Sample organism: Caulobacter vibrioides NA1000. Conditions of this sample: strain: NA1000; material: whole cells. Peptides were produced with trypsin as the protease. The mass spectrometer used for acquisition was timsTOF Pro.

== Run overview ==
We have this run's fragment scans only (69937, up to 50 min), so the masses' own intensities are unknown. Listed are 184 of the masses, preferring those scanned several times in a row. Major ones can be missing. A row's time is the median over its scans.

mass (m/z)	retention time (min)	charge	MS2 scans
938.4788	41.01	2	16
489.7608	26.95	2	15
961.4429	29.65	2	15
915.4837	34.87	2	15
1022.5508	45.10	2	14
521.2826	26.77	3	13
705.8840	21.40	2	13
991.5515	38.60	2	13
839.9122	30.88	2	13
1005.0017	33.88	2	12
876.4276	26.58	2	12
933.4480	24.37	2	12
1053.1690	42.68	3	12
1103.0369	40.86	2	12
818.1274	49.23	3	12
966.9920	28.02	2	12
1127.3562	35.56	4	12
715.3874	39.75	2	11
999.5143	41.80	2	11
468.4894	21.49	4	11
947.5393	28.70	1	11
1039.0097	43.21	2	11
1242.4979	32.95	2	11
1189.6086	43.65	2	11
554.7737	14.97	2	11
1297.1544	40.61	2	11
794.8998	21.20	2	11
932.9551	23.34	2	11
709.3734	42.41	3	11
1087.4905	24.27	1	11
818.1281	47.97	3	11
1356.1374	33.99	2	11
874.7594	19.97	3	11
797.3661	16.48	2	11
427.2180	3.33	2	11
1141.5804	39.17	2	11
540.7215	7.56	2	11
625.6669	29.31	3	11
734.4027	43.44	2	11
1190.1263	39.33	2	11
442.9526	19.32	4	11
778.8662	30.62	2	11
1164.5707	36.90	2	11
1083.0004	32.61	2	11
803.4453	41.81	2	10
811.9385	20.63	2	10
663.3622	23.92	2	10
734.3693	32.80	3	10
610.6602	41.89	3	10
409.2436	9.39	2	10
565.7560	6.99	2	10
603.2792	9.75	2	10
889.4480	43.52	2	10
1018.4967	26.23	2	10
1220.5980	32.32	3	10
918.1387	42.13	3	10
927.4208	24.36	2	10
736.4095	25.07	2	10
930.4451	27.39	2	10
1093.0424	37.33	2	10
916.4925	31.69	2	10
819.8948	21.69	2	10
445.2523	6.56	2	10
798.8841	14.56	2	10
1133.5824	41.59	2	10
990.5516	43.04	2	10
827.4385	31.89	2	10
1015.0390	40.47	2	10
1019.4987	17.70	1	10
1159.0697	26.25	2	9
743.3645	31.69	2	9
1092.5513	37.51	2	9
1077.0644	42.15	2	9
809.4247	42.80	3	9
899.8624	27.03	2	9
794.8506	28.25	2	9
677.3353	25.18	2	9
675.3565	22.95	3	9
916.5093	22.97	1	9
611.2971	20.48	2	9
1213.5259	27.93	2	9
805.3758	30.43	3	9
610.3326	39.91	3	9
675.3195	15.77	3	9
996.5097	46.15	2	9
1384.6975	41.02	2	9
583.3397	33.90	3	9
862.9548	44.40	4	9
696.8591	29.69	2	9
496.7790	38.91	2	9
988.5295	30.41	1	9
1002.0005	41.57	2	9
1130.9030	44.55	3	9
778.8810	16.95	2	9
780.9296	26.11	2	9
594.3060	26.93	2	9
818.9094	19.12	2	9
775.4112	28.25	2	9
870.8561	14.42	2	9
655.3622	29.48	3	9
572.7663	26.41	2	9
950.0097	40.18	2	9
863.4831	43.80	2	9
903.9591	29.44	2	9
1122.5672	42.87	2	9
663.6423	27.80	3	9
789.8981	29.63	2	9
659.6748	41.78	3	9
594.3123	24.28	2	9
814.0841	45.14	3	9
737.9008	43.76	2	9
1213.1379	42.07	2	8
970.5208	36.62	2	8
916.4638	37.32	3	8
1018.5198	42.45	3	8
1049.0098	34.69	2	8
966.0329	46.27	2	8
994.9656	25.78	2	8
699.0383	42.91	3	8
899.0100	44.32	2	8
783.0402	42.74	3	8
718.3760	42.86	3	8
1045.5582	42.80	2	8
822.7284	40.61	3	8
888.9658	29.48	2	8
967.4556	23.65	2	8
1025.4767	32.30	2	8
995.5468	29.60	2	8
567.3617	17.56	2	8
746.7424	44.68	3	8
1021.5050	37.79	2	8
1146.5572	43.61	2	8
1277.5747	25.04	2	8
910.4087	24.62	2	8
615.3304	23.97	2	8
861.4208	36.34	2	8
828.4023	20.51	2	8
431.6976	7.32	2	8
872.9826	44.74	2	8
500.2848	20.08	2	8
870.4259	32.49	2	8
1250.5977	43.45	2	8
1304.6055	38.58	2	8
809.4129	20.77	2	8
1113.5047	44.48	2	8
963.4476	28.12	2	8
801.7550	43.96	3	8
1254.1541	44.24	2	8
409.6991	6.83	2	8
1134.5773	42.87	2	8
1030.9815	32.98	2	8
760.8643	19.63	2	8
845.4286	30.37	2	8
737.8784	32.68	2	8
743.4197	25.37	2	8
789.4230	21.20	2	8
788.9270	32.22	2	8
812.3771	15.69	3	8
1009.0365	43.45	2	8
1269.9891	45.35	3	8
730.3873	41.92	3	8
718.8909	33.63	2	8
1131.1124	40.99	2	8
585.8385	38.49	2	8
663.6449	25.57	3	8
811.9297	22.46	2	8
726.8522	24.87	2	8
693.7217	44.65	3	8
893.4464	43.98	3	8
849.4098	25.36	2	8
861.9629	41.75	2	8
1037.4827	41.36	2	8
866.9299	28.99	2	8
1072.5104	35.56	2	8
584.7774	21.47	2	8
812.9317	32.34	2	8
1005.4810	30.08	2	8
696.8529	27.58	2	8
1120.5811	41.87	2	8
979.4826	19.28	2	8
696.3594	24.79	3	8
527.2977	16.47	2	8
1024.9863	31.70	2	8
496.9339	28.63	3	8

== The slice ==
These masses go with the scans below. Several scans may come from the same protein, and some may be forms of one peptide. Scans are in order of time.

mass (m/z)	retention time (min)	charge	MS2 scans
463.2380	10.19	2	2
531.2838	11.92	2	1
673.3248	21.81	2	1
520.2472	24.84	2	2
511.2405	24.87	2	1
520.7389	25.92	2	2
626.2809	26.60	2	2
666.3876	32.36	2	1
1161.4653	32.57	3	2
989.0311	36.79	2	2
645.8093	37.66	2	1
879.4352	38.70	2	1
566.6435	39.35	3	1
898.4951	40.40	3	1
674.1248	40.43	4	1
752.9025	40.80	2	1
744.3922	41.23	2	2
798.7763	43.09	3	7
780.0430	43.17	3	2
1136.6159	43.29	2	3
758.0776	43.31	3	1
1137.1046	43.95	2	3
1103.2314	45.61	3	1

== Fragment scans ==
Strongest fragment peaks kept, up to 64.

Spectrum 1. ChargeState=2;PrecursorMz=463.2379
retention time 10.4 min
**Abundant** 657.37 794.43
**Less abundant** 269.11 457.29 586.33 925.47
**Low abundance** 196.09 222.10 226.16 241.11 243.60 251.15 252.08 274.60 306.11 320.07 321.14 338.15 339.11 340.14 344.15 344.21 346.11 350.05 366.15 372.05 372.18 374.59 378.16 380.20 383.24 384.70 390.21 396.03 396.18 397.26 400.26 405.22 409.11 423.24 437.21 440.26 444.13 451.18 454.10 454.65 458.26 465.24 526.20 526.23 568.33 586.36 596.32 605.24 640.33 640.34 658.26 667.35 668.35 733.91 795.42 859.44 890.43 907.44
Peak assignments: 457.29 y4 | 586.33 y5 | 657.37 y6 | 794.43 y7 | 269.11 b2 | 340.14 b3 | 526.20 b5 | 383.24 y3-NH3 | 440.26 y4-NH3 | 640.34 y6-NH3 | 451.18 b4-H2O | 241.11 a2 | 925.47 prec | 338.15 HAE internal
Best candidate: MHAEGPKR (99%)

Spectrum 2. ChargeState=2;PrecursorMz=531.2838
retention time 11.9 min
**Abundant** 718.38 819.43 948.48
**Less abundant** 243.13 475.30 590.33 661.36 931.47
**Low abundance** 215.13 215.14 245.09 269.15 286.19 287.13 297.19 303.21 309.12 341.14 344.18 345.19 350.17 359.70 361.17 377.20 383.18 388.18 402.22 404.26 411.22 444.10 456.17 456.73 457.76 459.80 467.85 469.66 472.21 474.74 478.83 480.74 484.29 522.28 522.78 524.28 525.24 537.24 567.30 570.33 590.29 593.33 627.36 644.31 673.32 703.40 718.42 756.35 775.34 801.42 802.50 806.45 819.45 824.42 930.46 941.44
Peak assignments: 303.21 y2 | 404.26 y3 | 475.30 y4 | 590.33 y5 | 661.36 y6 | 718.38 y7 | 359.70 y7++ | 819.43 y8 | 948.48 y9 | 474.74 y9++ | 243.13 b2 | 344.18 b3 | 286.19 y2-NH3 | 801.42 y8-H2O | 930.46 y9-H2O | 215.14 a2 | 522.28 prec-H2O++ | 522.78 prec-NH3++
Best candidate: IETGADATRK (99%)

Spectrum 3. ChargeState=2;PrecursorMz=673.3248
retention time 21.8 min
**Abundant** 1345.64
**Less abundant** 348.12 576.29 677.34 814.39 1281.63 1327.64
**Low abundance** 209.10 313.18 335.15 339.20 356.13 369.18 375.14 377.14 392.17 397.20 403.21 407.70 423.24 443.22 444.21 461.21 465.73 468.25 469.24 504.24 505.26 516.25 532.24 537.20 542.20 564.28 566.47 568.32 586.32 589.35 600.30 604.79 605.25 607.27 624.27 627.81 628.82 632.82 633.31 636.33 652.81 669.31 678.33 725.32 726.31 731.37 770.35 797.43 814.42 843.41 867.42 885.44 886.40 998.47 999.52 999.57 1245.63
Peak assignments: 335.15 y2 | 392.17 y3 | 505.26 y4 | 576.29 y5 | 677.34 y6 | 814.39 y7 | 407.70 y7++ | 885.44 y8 | 443.22 y8++ | 564.28 y10++ | 348.12 b3 | 461.21 b4 | 532.24 b5 | 669.31 b6 | 770.35 b7 | 375.14 y3-NH3 | 867.42 y8-H2O | 468.25 b5-CH4SO | 1345.64 prec | 423.24 LAHT internal
Best candidate: M[Oxidation]AELAHTALGC[Carbamidomethyl]R (99%)

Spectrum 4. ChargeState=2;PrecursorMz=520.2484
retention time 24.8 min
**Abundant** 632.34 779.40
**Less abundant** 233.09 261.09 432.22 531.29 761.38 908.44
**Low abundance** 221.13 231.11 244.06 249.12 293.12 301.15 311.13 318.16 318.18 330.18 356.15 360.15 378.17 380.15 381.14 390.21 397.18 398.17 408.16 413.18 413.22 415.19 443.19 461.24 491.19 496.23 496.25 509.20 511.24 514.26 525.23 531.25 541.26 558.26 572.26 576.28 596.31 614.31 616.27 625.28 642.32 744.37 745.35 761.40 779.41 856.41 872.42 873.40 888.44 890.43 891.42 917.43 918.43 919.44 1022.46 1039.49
Peak assignments: 318.18 y3 | 432.22 y4 | 531.29 y5 | 632.34 y6 | 779.41 y7 | 390.21 y7++ | 908.44 y8 | 261.09 b2 | 408.16 b3 | 509.20 b4 | 301.15 y3-NH3 | 415.19 y4-NH3 | 514.26 y5-NH3 | 761.40 y7-H2O | 890.43 y8-H2O | 891.42 y8-NH3 | 491.19 b4-H2O | 233.09 a2 | 511.24 prec-H2O++ | 1039.49 prec | 221.13 FT-CO internal | 231.11 FT-H2O internal | 249.12 FT internal | 360.15 EFT-H2O internal | 378.17 EFT internal
Best candidate: MEFTVNNGK (99%)

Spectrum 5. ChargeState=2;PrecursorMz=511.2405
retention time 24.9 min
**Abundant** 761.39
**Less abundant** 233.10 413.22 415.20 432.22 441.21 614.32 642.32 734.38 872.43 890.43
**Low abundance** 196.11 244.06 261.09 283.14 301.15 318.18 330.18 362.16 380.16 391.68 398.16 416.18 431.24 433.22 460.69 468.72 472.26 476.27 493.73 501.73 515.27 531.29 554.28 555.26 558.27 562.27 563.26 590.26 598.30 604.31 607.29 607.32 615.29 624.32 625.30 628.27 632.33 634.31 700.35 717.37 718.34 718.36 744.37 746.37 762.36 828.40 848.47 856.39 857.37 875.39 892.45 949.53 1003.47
Compared with scan 4, the neutral mass is about 18.02 Da lighter. The peaks in common include that scan's b2, y3, y4 and y5. Shifted by that mass: that scan's y6 to 614.32, y7 to 761.39, y8 to 890.43.
Peak assignments: 318.18 y3 | 432.22 y4 | 531.29 y5 | 614.32 y6 | 761.39 y7 | 890.43 y8 | 261.09 b2 | 590.26 b5 | 301.15 y3-NH3 | 415.20 y4-NH3 | 744.37 y7-NH3 | 872.43 y8-H2O | 857.37 b8-H2O | 233.10 a2 | 562.27 a5 | 330.18 FT[Dehydrated]V internal
Best candidate: MEFT[Dehydrated]VNNGK (90%)

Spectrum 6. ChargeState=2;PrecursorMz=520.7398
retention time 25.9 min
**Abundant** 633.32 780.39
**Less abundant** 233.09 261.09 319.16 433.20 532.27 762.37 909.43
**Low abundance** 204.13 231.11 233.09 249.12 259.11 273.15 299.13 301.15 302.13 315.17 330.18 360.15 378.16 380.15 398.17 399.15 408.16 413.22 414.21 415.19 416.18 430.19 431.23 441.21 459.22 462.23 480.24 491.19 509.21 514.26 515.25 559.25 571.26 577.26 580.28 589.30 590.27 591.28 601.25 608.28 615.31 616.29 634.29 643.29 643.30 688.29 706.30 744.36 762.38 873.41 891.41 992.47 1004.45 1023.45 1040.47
Relative to scan 4, this peptide measures about 0.98 Da heavier. Shared peaks include scan 4's b2, b3 and b4. Shifted by that mass: that scan's y3 to 319.16, y4 to 433.20, y5 to 532.27, y6 to 633.32, y7 to 780.39.
Peak assignments: 204.13 y2 | 319.16 y3 | 433.20 y4 | 532.27 y5 | 633.32 y6 | 780.39 y7 | 909.43 y8 | 261.09 b2 | 408.16 b3 | 509.21 b4 | 301.15 y3-H2O | 302.13 y3-NH3 | 415.19 y4-H2O | 416.18 y4-NH3 | 515.25 y5-NH3 | 615.31 y6-H2O | 616.29 y6-NH3 | 762.38 y7-H2O | 891.41 y8-H2O | 491.19 b4-H2O | 233.09 a2 | 1040.47 prec | 231.11 FT-H2O internal | 249.12 FT internal | 315.17 TVN internal | 360.15 EFT-H2O internal | 378.16 EFT internal | 430.19 TVNN[Deamidated] internal | 462.23 FTVN internal
Best candidate: MEFTVNN[Deamidated]GK (98%)

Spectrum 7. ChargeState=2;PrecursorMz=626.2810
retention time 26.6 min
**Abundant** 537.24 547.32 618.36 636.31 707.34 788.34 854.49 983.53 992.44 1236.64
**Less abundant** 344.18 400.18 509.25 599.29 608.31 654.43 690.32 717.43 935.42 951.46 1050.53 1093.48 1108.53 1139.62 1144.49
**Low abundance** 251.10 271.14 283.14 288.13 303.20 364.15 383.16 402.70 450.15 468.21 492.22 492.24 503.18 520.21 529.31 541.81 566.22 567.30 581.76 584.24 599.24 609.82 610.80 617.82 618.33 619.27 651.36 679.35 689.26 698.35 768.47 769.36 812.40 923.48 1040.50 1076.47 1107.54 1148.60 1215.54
Peak assignments: 788.34 y6 | 935.42 y7 | 468.21 y7++ | 992.44 y8 | 1093.48 y9 | 492.24 y4-H2O | 581.76 y10-H2O++
Best candidate: ASTGFYDYEAK (90%)

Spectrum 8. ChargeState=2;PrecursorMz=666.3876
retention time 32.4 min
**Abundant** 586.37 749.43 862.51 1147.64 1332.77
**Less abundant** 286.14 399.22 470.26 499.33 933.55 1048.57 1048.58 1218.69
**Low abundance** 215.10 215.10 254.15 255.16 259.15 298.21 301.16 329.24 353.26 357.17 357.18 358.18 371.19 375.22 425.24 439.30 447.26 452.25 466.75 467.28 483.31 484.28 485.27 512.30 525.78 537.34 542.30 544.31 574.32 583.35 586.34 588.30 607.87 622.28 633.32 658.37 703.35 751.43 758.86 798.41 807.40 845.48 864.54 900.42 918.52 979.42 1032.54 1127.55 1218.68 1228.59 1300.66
Peak assignments: 499.33 y4 | 586.37 y5 | 749.43 y6 | 375.22 y6++ | 862.51 y7 | 933.55 y8 | 467.28 y8++ | 1048.58 y9 | 1147.64 y10 | 574.32 y10++ | 1218.69 y11 | 399.22 b4 | 470.26 b5 | 583.35 b6 | 845.48 y7-NH3 | 452.25 b5-H2O | 215.10 VD internal | 286.14 AVD internal | 357.18 AVDA internal
Best candidate: IAVDALYSPVKR (99%)

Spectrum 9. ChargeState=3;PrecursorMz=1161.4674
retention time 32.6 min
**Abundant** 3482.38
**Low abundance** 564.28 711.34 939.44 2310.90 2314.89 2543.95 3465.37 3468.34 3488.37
Peak assignments: 564.28 y5 | 711.34 y6 | 939.44 y8 | 2314.89 b20 | 2543.95 b23 | 3482.38 prec
Best candidate: LGDEVVIHC[Carbamidomethyl]NQDDGDDEEC[Carbamidomethyl]NGGDPMFSSSQR (60%)

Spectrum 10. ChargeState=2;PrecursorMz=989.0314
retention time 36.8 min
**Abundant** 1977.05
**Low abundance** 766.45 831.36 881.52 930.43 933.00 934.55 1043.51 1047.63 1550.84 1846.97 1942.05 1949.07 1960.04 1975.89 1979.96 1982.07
Peak assignments: 766.45 y7 | 934.55 y9 | 1047.63 y10 | 831.36 b8 | 930.43 b9 | 1043.51 b10 | 1977.05 prec
Best candidate: YSEGGSIHVLPAPIPNAVR (60%)

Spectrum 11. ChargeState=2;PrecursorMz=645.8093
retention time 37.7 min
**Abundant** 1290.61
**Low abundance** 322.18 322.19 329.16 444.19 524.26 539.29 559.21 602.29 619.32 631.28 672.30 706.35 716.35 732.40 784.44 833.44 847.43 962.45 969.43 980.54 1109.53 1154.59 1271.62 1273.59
Peak assignments: no assignments
Best candidate: no reliable match

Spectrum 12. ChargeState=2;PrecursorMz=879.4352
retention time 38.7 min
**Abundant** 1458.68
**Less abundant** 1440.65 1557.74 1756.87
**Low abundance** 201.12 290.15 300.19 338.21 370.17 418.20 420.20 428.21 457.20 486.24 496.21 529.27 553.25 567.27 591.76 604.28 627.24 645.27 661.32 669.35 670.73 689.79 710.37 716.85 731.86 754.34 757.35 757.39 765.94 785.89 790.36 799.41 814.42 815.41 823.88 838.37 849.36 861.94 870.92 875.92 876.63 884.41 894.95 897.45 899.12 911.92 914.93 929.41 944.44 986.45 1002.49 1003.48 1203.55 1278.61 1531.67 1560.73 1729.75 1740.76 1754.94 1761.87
Peak assignments: 290.15 y2 | 418.20 y3 | 604.28 y4 | 814.42 y6 | 1002.49 y8 | 1203.55 y10 | 1458.68 y13 | 1557.74 y14 | 201.12 b2 | 300.19 b3 | 669.35 b7 | 944.44 b10 | 1440.65 y13-H2O | 870.92 prec-NH3++ | 370.17 PSAN internal | 457.20 PSANS internal
Best candidate: SIVPSANSGMPLWQDR (99%)

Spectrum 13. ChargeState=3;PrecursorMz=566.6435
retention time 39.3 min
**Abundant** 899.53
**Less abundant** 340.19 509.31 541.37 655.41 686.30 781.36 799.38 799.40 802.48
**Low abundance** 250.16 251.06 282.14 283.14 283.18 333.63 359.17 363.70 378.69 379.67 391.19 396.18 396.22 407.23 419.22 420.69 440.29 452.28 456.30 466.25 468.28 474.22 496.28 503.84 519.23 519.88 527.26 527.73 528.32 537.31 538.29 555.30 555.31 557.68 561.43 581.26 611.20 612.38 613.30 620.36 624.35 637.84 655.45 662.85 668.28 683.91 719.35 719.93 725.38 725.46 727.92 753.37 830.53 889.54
Peak assignments: 541.37 y5 | 655.41 y6 | 802.48 y7 | 899.53 y8 | 683.91 y12++ | 686.30 b6 | 799.38 b7 | 668.28 b6-H2O | 781.36 b7-H2O | 391.19 b7-H2O++ | 283.14 NPA internal | 468.28 KPEL internal
Best candidate: DESKPELPFNPALLK (90%)

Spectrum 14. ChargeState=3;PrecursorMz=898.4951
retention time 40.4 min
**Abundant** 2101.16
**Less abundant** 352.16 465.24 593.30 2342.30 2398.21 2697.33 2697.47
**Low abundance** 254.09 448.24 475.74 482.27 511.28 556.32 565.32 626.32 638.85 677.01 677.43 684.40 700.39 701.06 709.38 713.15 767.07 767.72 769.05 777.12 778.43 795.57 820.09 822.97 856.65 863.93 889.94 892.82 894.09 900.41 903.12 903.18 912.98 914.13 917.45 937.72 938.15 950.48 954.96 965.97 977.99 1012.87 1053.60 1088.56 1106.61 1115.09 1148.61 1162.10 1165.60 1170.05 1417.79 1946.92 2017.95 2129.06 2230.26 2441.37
Peak assignments: 822.97 y16++ | 2101.16 y20 | 2342.30 y22 | 2441.37 y23 | 352.16 b3 | 465.24 b4 | 593.30 b5 | 950.48 b8 | 475.74 b8++ | 1148.61 b10 | 638.85 b11++ | 1106.61 y21-NH3++ | 892.82 prec-NH3+++
Best candidate: DHVLQPPYVVKPNAEGSSVGVFIIK (90%)

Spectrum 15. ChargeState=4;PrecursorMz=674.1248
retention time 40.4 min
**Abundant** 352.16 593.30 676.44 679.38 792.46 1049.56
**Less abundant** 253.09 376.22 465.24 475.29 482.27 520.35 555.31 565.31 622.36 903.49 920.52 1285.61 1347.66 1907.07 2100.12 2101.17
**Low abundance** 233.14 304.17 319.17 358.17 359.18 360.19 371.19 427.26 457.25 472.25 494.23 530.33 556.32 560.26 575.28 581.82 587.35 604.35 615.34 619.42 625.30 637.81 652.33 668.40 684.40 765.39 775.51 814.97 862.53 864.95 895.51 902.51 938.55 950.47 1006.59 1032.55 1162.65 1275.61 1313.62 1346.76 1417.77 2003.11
The same neutral mass as scan 14, at another charge and at about the same time. Shared peaks include scan 14's b3, b4, b5, b8 and y20.
Peak assignments: 520.35 y4 | 619.42 y5 | 676.44 y6 | 775.51 y7 | 862.53 y8 | 475.29 y9++ | 1006.59 y10 | 1417.77 y14 | 1907.07 y18 | 2101.17 y20 | 253.09 b2 | 352.16 b3 | 465.24 b4 | 593.30 b5 | 950.47 b8 | 1162.65 y22-H2O++ | 565.31 a5 | 304.17 GVF internal | 358.17 PPY internal | 360.19 PYV internal | 457.25 PPYV internal
Best candidate: DHVLQPPYVVKPNAEGSSVGVFIIK (99%)
Further peaks fit a co-eluting peptide: ALIEQLGFVAASK/2 at m/z 673.89, with 376.22 y4 | 427.26 b4 | 668.40 b6 | 679.38 y7 | 792.46 y8 | 920.52 y9 | 1049.56 y10

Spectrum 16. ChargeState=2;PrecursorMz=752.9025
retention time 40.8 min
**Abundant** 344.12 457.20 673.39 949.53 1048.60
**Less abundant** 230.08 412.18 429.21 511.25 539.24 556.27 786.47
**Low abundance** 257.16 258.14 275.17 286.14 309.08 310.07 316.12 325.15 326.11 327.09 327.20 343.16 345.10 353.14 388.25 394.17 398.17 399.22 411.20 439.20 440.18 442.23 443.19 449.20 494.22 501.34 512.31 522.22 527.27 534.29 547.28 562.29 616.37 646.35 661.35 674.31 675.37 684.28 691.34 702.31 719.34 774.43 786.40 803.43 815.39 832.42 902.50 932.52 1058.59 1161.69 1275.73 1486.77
Peak assignments: 275.17 y2 | 388.25 y3 | 501.34 y4 | 616.37 y5 | 673.39 y6 | 786.47 y7 | 949.53 y8 | 1048.60 y9 | 1161.69 y10 | 1275.73 y11 | 230.08 b2 | 344.12 b3 | 457.20 b4 | 556.27 b5 | 719.34 b6 | 832.42 b7 | 257.16 y2-H2O | 258.14 y2-NH3 | 326.11 b3-H2O | 327.09 b3-NH3 | 439.20 b4-H2O | 440.18 b4-NH3 | 539.24 b5-NH3 | 702.31 b6-NH3 | 815.39 b7-NH3 | 316.12 a3 | 429.21 a4 | 691.34 a6 | 286.14 IGD internal | 327.20 NIV internal | 343.16 DNI internal | 399.22 IGDL internal | 442.23 DNIV internal | 449.20 YIGD internal
Best candidate: NDNIVYIGDLIQK (99%)

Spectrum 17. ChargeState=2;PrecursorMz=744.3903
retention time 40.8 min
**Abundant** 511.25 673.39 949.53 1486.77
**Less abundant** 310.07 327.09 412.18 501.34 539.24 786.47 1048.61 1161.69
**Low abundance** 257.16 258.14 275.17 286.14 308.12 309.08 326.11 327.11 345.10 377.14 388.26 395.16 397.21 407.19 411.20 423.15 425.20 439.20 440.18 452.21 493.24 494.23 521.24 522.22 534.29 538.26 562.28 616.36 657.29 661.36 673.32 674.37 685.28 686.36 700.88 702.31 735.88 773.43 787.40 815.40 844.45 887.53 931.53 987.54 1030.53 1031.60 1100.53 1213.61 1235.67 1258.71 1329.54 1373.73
Peak assignments: 275.17 y2 | 388.26 y3 | 501.34 y4 | 616.36 y5 | 673.39 y6 | 786.47 y7 | 949.53 y8 | 1048.61 y9 | 1161.69 y10 | 1258.71 y11 | 1373.73 y12 | 327.09 b3 | 440.18 b4 | 539.24 b5 | 702.31 b6 | 815.40 b7 | 1100.53 b10 | 1213.61 b11 | 257.16 y2-H2O | 258.14 y2-NH3 | 931.53 y8-H2O | 309.08 b3-H2O | 310.07 b3-NH3 | 423.15 b4-NH3 | 521.24 b5-H2O | 522.22 b5-NH3 | 685.28 b6-NH3 | 412.18 a4 | 511.25 a5 | 787.40 a7 | 735.88 prec-NH3++ | 286.14 IGD internal | 425.20 DN[Ammonia-loss]IV internal
Best candidate: NDN[Ammonia-loss]IVYIGDLIQK (45%); else N[Ammonia-loss]DNIVYIGDLIQK (25%)
Positional isomers that this scan does not fully resolve.

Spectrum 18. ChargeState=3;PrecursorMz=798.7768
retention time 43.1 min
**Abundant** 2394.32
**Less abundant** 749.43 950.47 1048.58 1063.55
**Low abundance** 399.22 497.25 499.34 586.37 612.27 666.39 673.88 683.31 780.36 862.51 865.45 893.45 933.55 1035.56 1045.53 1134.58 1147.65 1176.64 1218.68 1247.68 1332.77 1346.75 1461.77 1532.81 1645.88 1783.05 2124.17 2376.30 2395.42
Relative to scan 8, the neutral mass is about 1062.55 Da heavier. The peaks in common include scan 8's y4, y5, y6, y7, y8, y9, y10 and y11. Moved by the same mass: scan 8's b4 to 1461.77 (b14 here), b5 to 1532.81 (b15 here), b6 to 1645.88 (b16 here).
Peak assignments: 499.34 y4 | 586.37 y5 | 749.43 y6 | 862.51 y7 | 933.55 y8 | 1048.58 y9 | 1147.65 y10 | 1218.68 y11 | 666.39 y12++ | 1783.05 y17 | 2124.17 y20 | 497.25 b4 | 612.27 b5 | 683.31 b6 | 780.36 b7 | 893.45 b8 | 950.47 b9 | 1063.55 b10 | 1176.64 b11 | 1247.68 b12 | 1346.75 b13 | 673.88 b13++ | 1461.77 b14 | 1532.81 b15 | 1645.88 b16 | 865.45 a8 | 1035.56 a10 | 2394.32 prec | 399.22 IAVD internal
Best candidate: NRPEDAPIGLIAVDALYSPVKR (98%)

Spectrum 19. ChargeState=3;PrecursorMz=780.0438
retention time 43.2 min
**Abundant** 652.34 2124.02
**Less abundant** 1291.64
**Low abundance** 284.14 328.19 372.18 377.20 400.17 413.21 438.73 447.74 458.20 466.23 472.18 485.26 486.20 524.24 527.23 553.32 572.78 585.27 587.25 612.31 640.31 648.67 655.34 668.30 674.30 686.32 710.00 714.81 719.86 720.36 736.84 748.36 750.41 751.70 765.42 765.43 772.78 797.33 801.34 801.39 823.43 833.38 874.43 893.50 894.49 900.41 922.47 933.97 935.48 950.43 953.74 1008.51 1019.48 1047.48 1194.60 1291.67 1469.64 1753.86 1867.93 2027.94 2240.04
Peak assignments: 413.21 y3 | 652.34 y6 | 765.42 y7 | 893.50 y8 | 1008.51 y9 | 1194.60 y10 | 1291.64 y11 | 719.86 y12++ | 1753.86 y15 | 933.97 y16++ | 2124.02 y18 | 472.18 b4 | 585.27 b5 | 801.34 b7 | 900.41 b8 | 1047.48 b9 | 438.73 y8-NH3++ | 284.14 PW internal | 377.20 PAAH internal | 486.20 DPC[Carbamidomethyl]L internal | 527.23 PWDQ internal | 587.25 PC[Carbamidomethyl]LSE internal | 640.31 PWDQI internal | 686.32 PC[Carbamidomethyl]LSEV internal | 720.36 y12++ isotope
Best candidate: VDPC[Carbamidomethyl]LSEVFPWDQIPAAHEK (99%)

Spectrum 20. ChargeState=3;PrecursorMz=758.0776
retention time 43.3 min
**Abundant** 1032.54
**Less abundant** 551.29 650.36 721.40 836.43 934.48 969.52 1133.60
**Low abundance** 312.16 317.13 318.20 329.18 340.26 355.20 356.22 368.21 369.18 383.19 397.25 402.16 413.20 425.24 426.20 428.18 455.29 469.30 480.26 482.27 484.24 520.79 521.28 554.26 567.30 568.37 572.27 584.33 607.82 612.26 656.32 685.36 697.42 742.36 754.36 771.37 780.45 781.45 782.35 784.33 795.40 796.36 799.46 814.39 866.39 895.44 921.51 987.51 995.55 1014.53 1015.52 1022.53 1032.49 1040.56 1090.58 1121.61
Peak assignments: 480.26 y4 | 551.29 y5 | 650.36 y6 | 721.40 y7 | 836.43 y8 | 1032.54 y10 | 1133.60 y11 | 567.30 y11++ | 340.26 b3 | 469.30 b4 | 568.37 b5 | 697.42 b6 | 969.52 b9 | 1040.56 b10 | 1014.53 y10-H2O | 1015.52 y10-NH3 | 607.82 y12-H2O++ | 780.45 b7-H2O | 1121.61 b11-H2O | 312.16 PVD internal | 329.18 GAVT internal | 356.22 ILE internal | 383.19 PVDA internal | 402.16 ETNG internal | 413.20 TPVD internal | 455.29 ILEV internal
Best candidate: LILEVETNGAVTPVDAVAYAAR (99%)

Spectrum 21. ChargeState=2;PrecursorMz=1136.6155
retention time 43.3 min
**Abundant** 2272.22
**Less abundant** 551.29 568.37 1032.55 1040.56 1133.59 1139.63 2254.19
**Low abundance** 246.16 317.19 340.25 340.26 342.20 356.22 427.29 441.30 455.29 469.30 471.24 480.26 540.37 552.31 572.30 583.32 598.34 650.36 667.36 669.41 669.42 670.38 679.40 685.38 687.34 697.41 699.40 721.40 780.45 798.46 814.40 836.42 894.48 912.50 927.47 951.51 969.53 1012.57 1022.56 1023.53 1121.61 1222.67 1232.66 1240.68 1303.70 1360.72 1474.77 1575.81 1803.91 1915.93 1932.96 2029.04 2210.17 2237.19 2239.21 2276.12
The same neutral mass as scan 20, in a different charge state and at about the same time. Recurring here: scan 20's b10, y4, y5, y6, y7, y8, y10 and y11.
Peak assignments: 246.16 y2 | 317.19 y3 | 480.26 y4 | 551.29 y5 | 650.36 y6 | 721.40 y7 | 836.42 y8 | 1032.55 y10 | 1133.59 y11 | 1232.66 y12 | 1303.70 y13 | 1360.72 y14 | 1474.77 y15 | 1575.81 y16 | 1803.91 y18 | 1932.96 y19 | 1023.53 y20++ | 340.26 b3 | 469.30 b4 | 568.37 b5 | 697.41 b6 | 798.46 b7 | 912.50 b8 | 969.53 b9 | 1040.56 b10 | 1139.63 b11 | 1240.68 b12 | 1915.93 y19-NH3 | 2029.04 y20-NH3 | 679.40 b6-H2O | 780.45 b7-H2O | 951.51 b9-H2O | 1222.67 b12-H2O | 441.30 a4 | 669.42 a6 | 2272.22 prec | 342.20 LEV internal | 356.22 ILE internal | 455.29 ILEV internal | 471.24 LEVE internal
Best candidate: LILEVETNGAVTPVDAVAYAAR (99%)

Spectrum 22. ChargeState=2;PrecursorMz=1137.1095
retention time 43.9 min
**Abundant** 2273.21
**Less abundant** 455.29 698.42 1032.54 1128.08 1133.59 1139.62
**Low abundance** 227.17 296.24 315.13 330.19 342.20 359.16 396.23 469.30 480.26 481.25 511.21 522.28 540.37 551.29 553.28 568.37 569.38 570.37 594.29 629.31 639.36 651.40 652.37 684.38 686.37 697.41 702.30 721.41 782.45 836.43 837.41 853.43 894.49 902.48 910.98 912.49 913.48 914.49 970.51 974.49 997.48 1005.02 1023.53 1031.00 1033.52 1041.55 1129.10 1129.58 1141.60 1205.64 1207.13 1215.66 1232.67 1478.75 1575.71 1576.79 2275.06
Relative to scan 21, the neutral mass is about 0.99 Da heavier. Recurring here: scan 21's b5, b6, y4, y5, y8, y10, y11 and y12. Moved by the same mass: scan 21's b8 to 913.48, b9 to 970.51, b10 to 1041.55, y16 to 1576.79.
Peak assignments: 480.26 y4 | 551.29 y5 | 836.43 y8 | 1032.54 y10 | 1133.59 y11 | 1232.67 y12 | 652.37 y13++ | 1576.79 y16 | 853.43 y17++ | 469.30 b4 | 568.37 b5 | 697.41 b6 | 913.48 b8 | 970.51 b9 | 1041.55 b10 | 1023.53 b10-H2O | 540.37 a5 | 1128.08 prec-H2O++ | 2273.21 prec | 455.29 ILEV internal
Best candidate: LILEVETN[Deamidated]GAVTPVDAVAYAAR (85%)

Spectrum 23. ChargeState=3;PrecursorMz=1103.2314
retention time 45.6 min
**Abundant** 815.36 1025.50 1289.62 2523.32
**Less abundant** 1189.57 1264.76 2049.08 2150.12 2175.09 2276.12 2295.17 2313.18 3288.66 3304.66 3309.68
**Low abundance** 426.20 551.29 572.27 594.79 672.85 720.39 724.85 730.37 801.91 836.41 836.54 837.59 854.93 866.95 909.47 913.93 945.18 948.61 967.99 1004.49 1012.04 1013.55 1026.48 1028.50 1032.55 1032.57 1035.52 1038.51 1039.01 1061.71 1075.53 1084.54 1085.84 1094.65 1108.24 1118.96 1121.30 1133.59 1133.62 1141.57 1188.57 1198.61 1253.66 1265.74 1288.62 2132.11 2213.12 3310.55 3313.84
Peak assignments: 551.29 y5 | 836.41 y8 | 1032.55 y10 | 1133.59 y11 | 801.91 b14++ | 1038.51 b19++ | 2175.09 b20 | 2276.12 b21 | 1039.01 b19++ isotope
Best candidate: QGQSLDYDKLILEVETN[Deamidated]GAVTPVDAVAYAAR (35%)

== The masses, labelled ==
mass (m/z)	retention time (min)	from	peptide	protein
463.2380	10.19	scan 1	MHAEGPKR	rpoA
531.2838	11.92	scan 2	IETGADATRK	rpoA
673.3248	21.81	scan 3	M[Oxidation]AELAHTALGC[Carbamidomethyl]R	ddl
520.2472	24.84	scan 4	MEFTVNNGK	rpoA
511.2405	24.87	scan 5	MEFT[Dehydrated]VNNGK	rpoA
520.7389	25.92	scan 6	MEFTVNN[Deamidated]GK	rpoA
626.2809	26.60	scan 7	ASTGFYDYEAK	ddl
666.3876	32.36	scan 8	IAVDALYSPVKR	rpoA
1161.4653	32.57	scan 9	LGDEVVIHC[Carbamidomethyl]NQDDGDDEEC[Carbamidomethyl]NGGDPMFSSSQR (uncertain)	Alcohol dehydrogenase (A0A0H3CCH1), if the peptide is right
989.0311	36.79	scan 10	YSEGGSIHVLPAPIPNAVR (uncertain)	ddl, if the peptide is right
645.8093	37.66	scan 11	unknown	-
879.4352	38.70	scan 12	SIVPSANSGMPLWQDR	kup
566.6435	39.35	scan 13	DESKPELPFNPALLK	rpoA
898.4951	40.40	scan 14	DHVLQPPYVVKPNAEGSSVGVFIIK	ddl
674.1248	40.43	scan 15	DHVLQPPYVVKPNAEGSSVGVFIIK	ddl
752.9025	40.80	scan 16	NDNIVYIGDLIQK	rpoA
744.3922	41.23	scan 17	NDN[Ammonia-loss]IVYIGDLIQK (only a guess)	rpoA, if the peptide is right
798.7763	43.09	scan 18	NRPEDAPIGLIAVDALYSPVKR	rpoA
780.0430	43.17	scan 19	VDPC[Carbamidomethyl]LSEVFPWDQIPAAHEK	Alcohol dehydrogenase (A0A0H3CCH1)
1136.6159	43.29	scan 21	LILEVETNGAVTPVDAVAYAAR	rpoA
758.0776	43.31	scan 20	LILEVETNGAVTPVDAVAYAAR	rpoA
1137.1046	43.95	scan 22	LILEVETN[Deamidated]GAVTPVDAVAYAAR	rpoA
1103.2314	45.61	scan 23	QGQSLDYDKLILEVETN[Deamidated]GAVTPVDAVAYAAR (only a guess)	rpoA, if the peptide is right

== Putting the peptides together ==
- Scans 1, 2, 4, 5, 6, 8, 13, 16, 18, 20, 21 and 22: 8 peptides of DNA-directed RNA polymerase subunit alpha (rpoA, B8H4F8). These scans cover residues 17-26, 95-102, 144-152, 160-181, 200-221, 242-256 and 273-285 of its 338 residues. Scans 17 and 23 may belong here too.
- Scans 3, 7, 14 and 15: 3 peptides of D-alanine--D-alanine ligase (ddl, Q9A5A9). These scans cover residues 136-160, 213-223 and 248-259 of its 324 residues. Scan 10 may belong here too.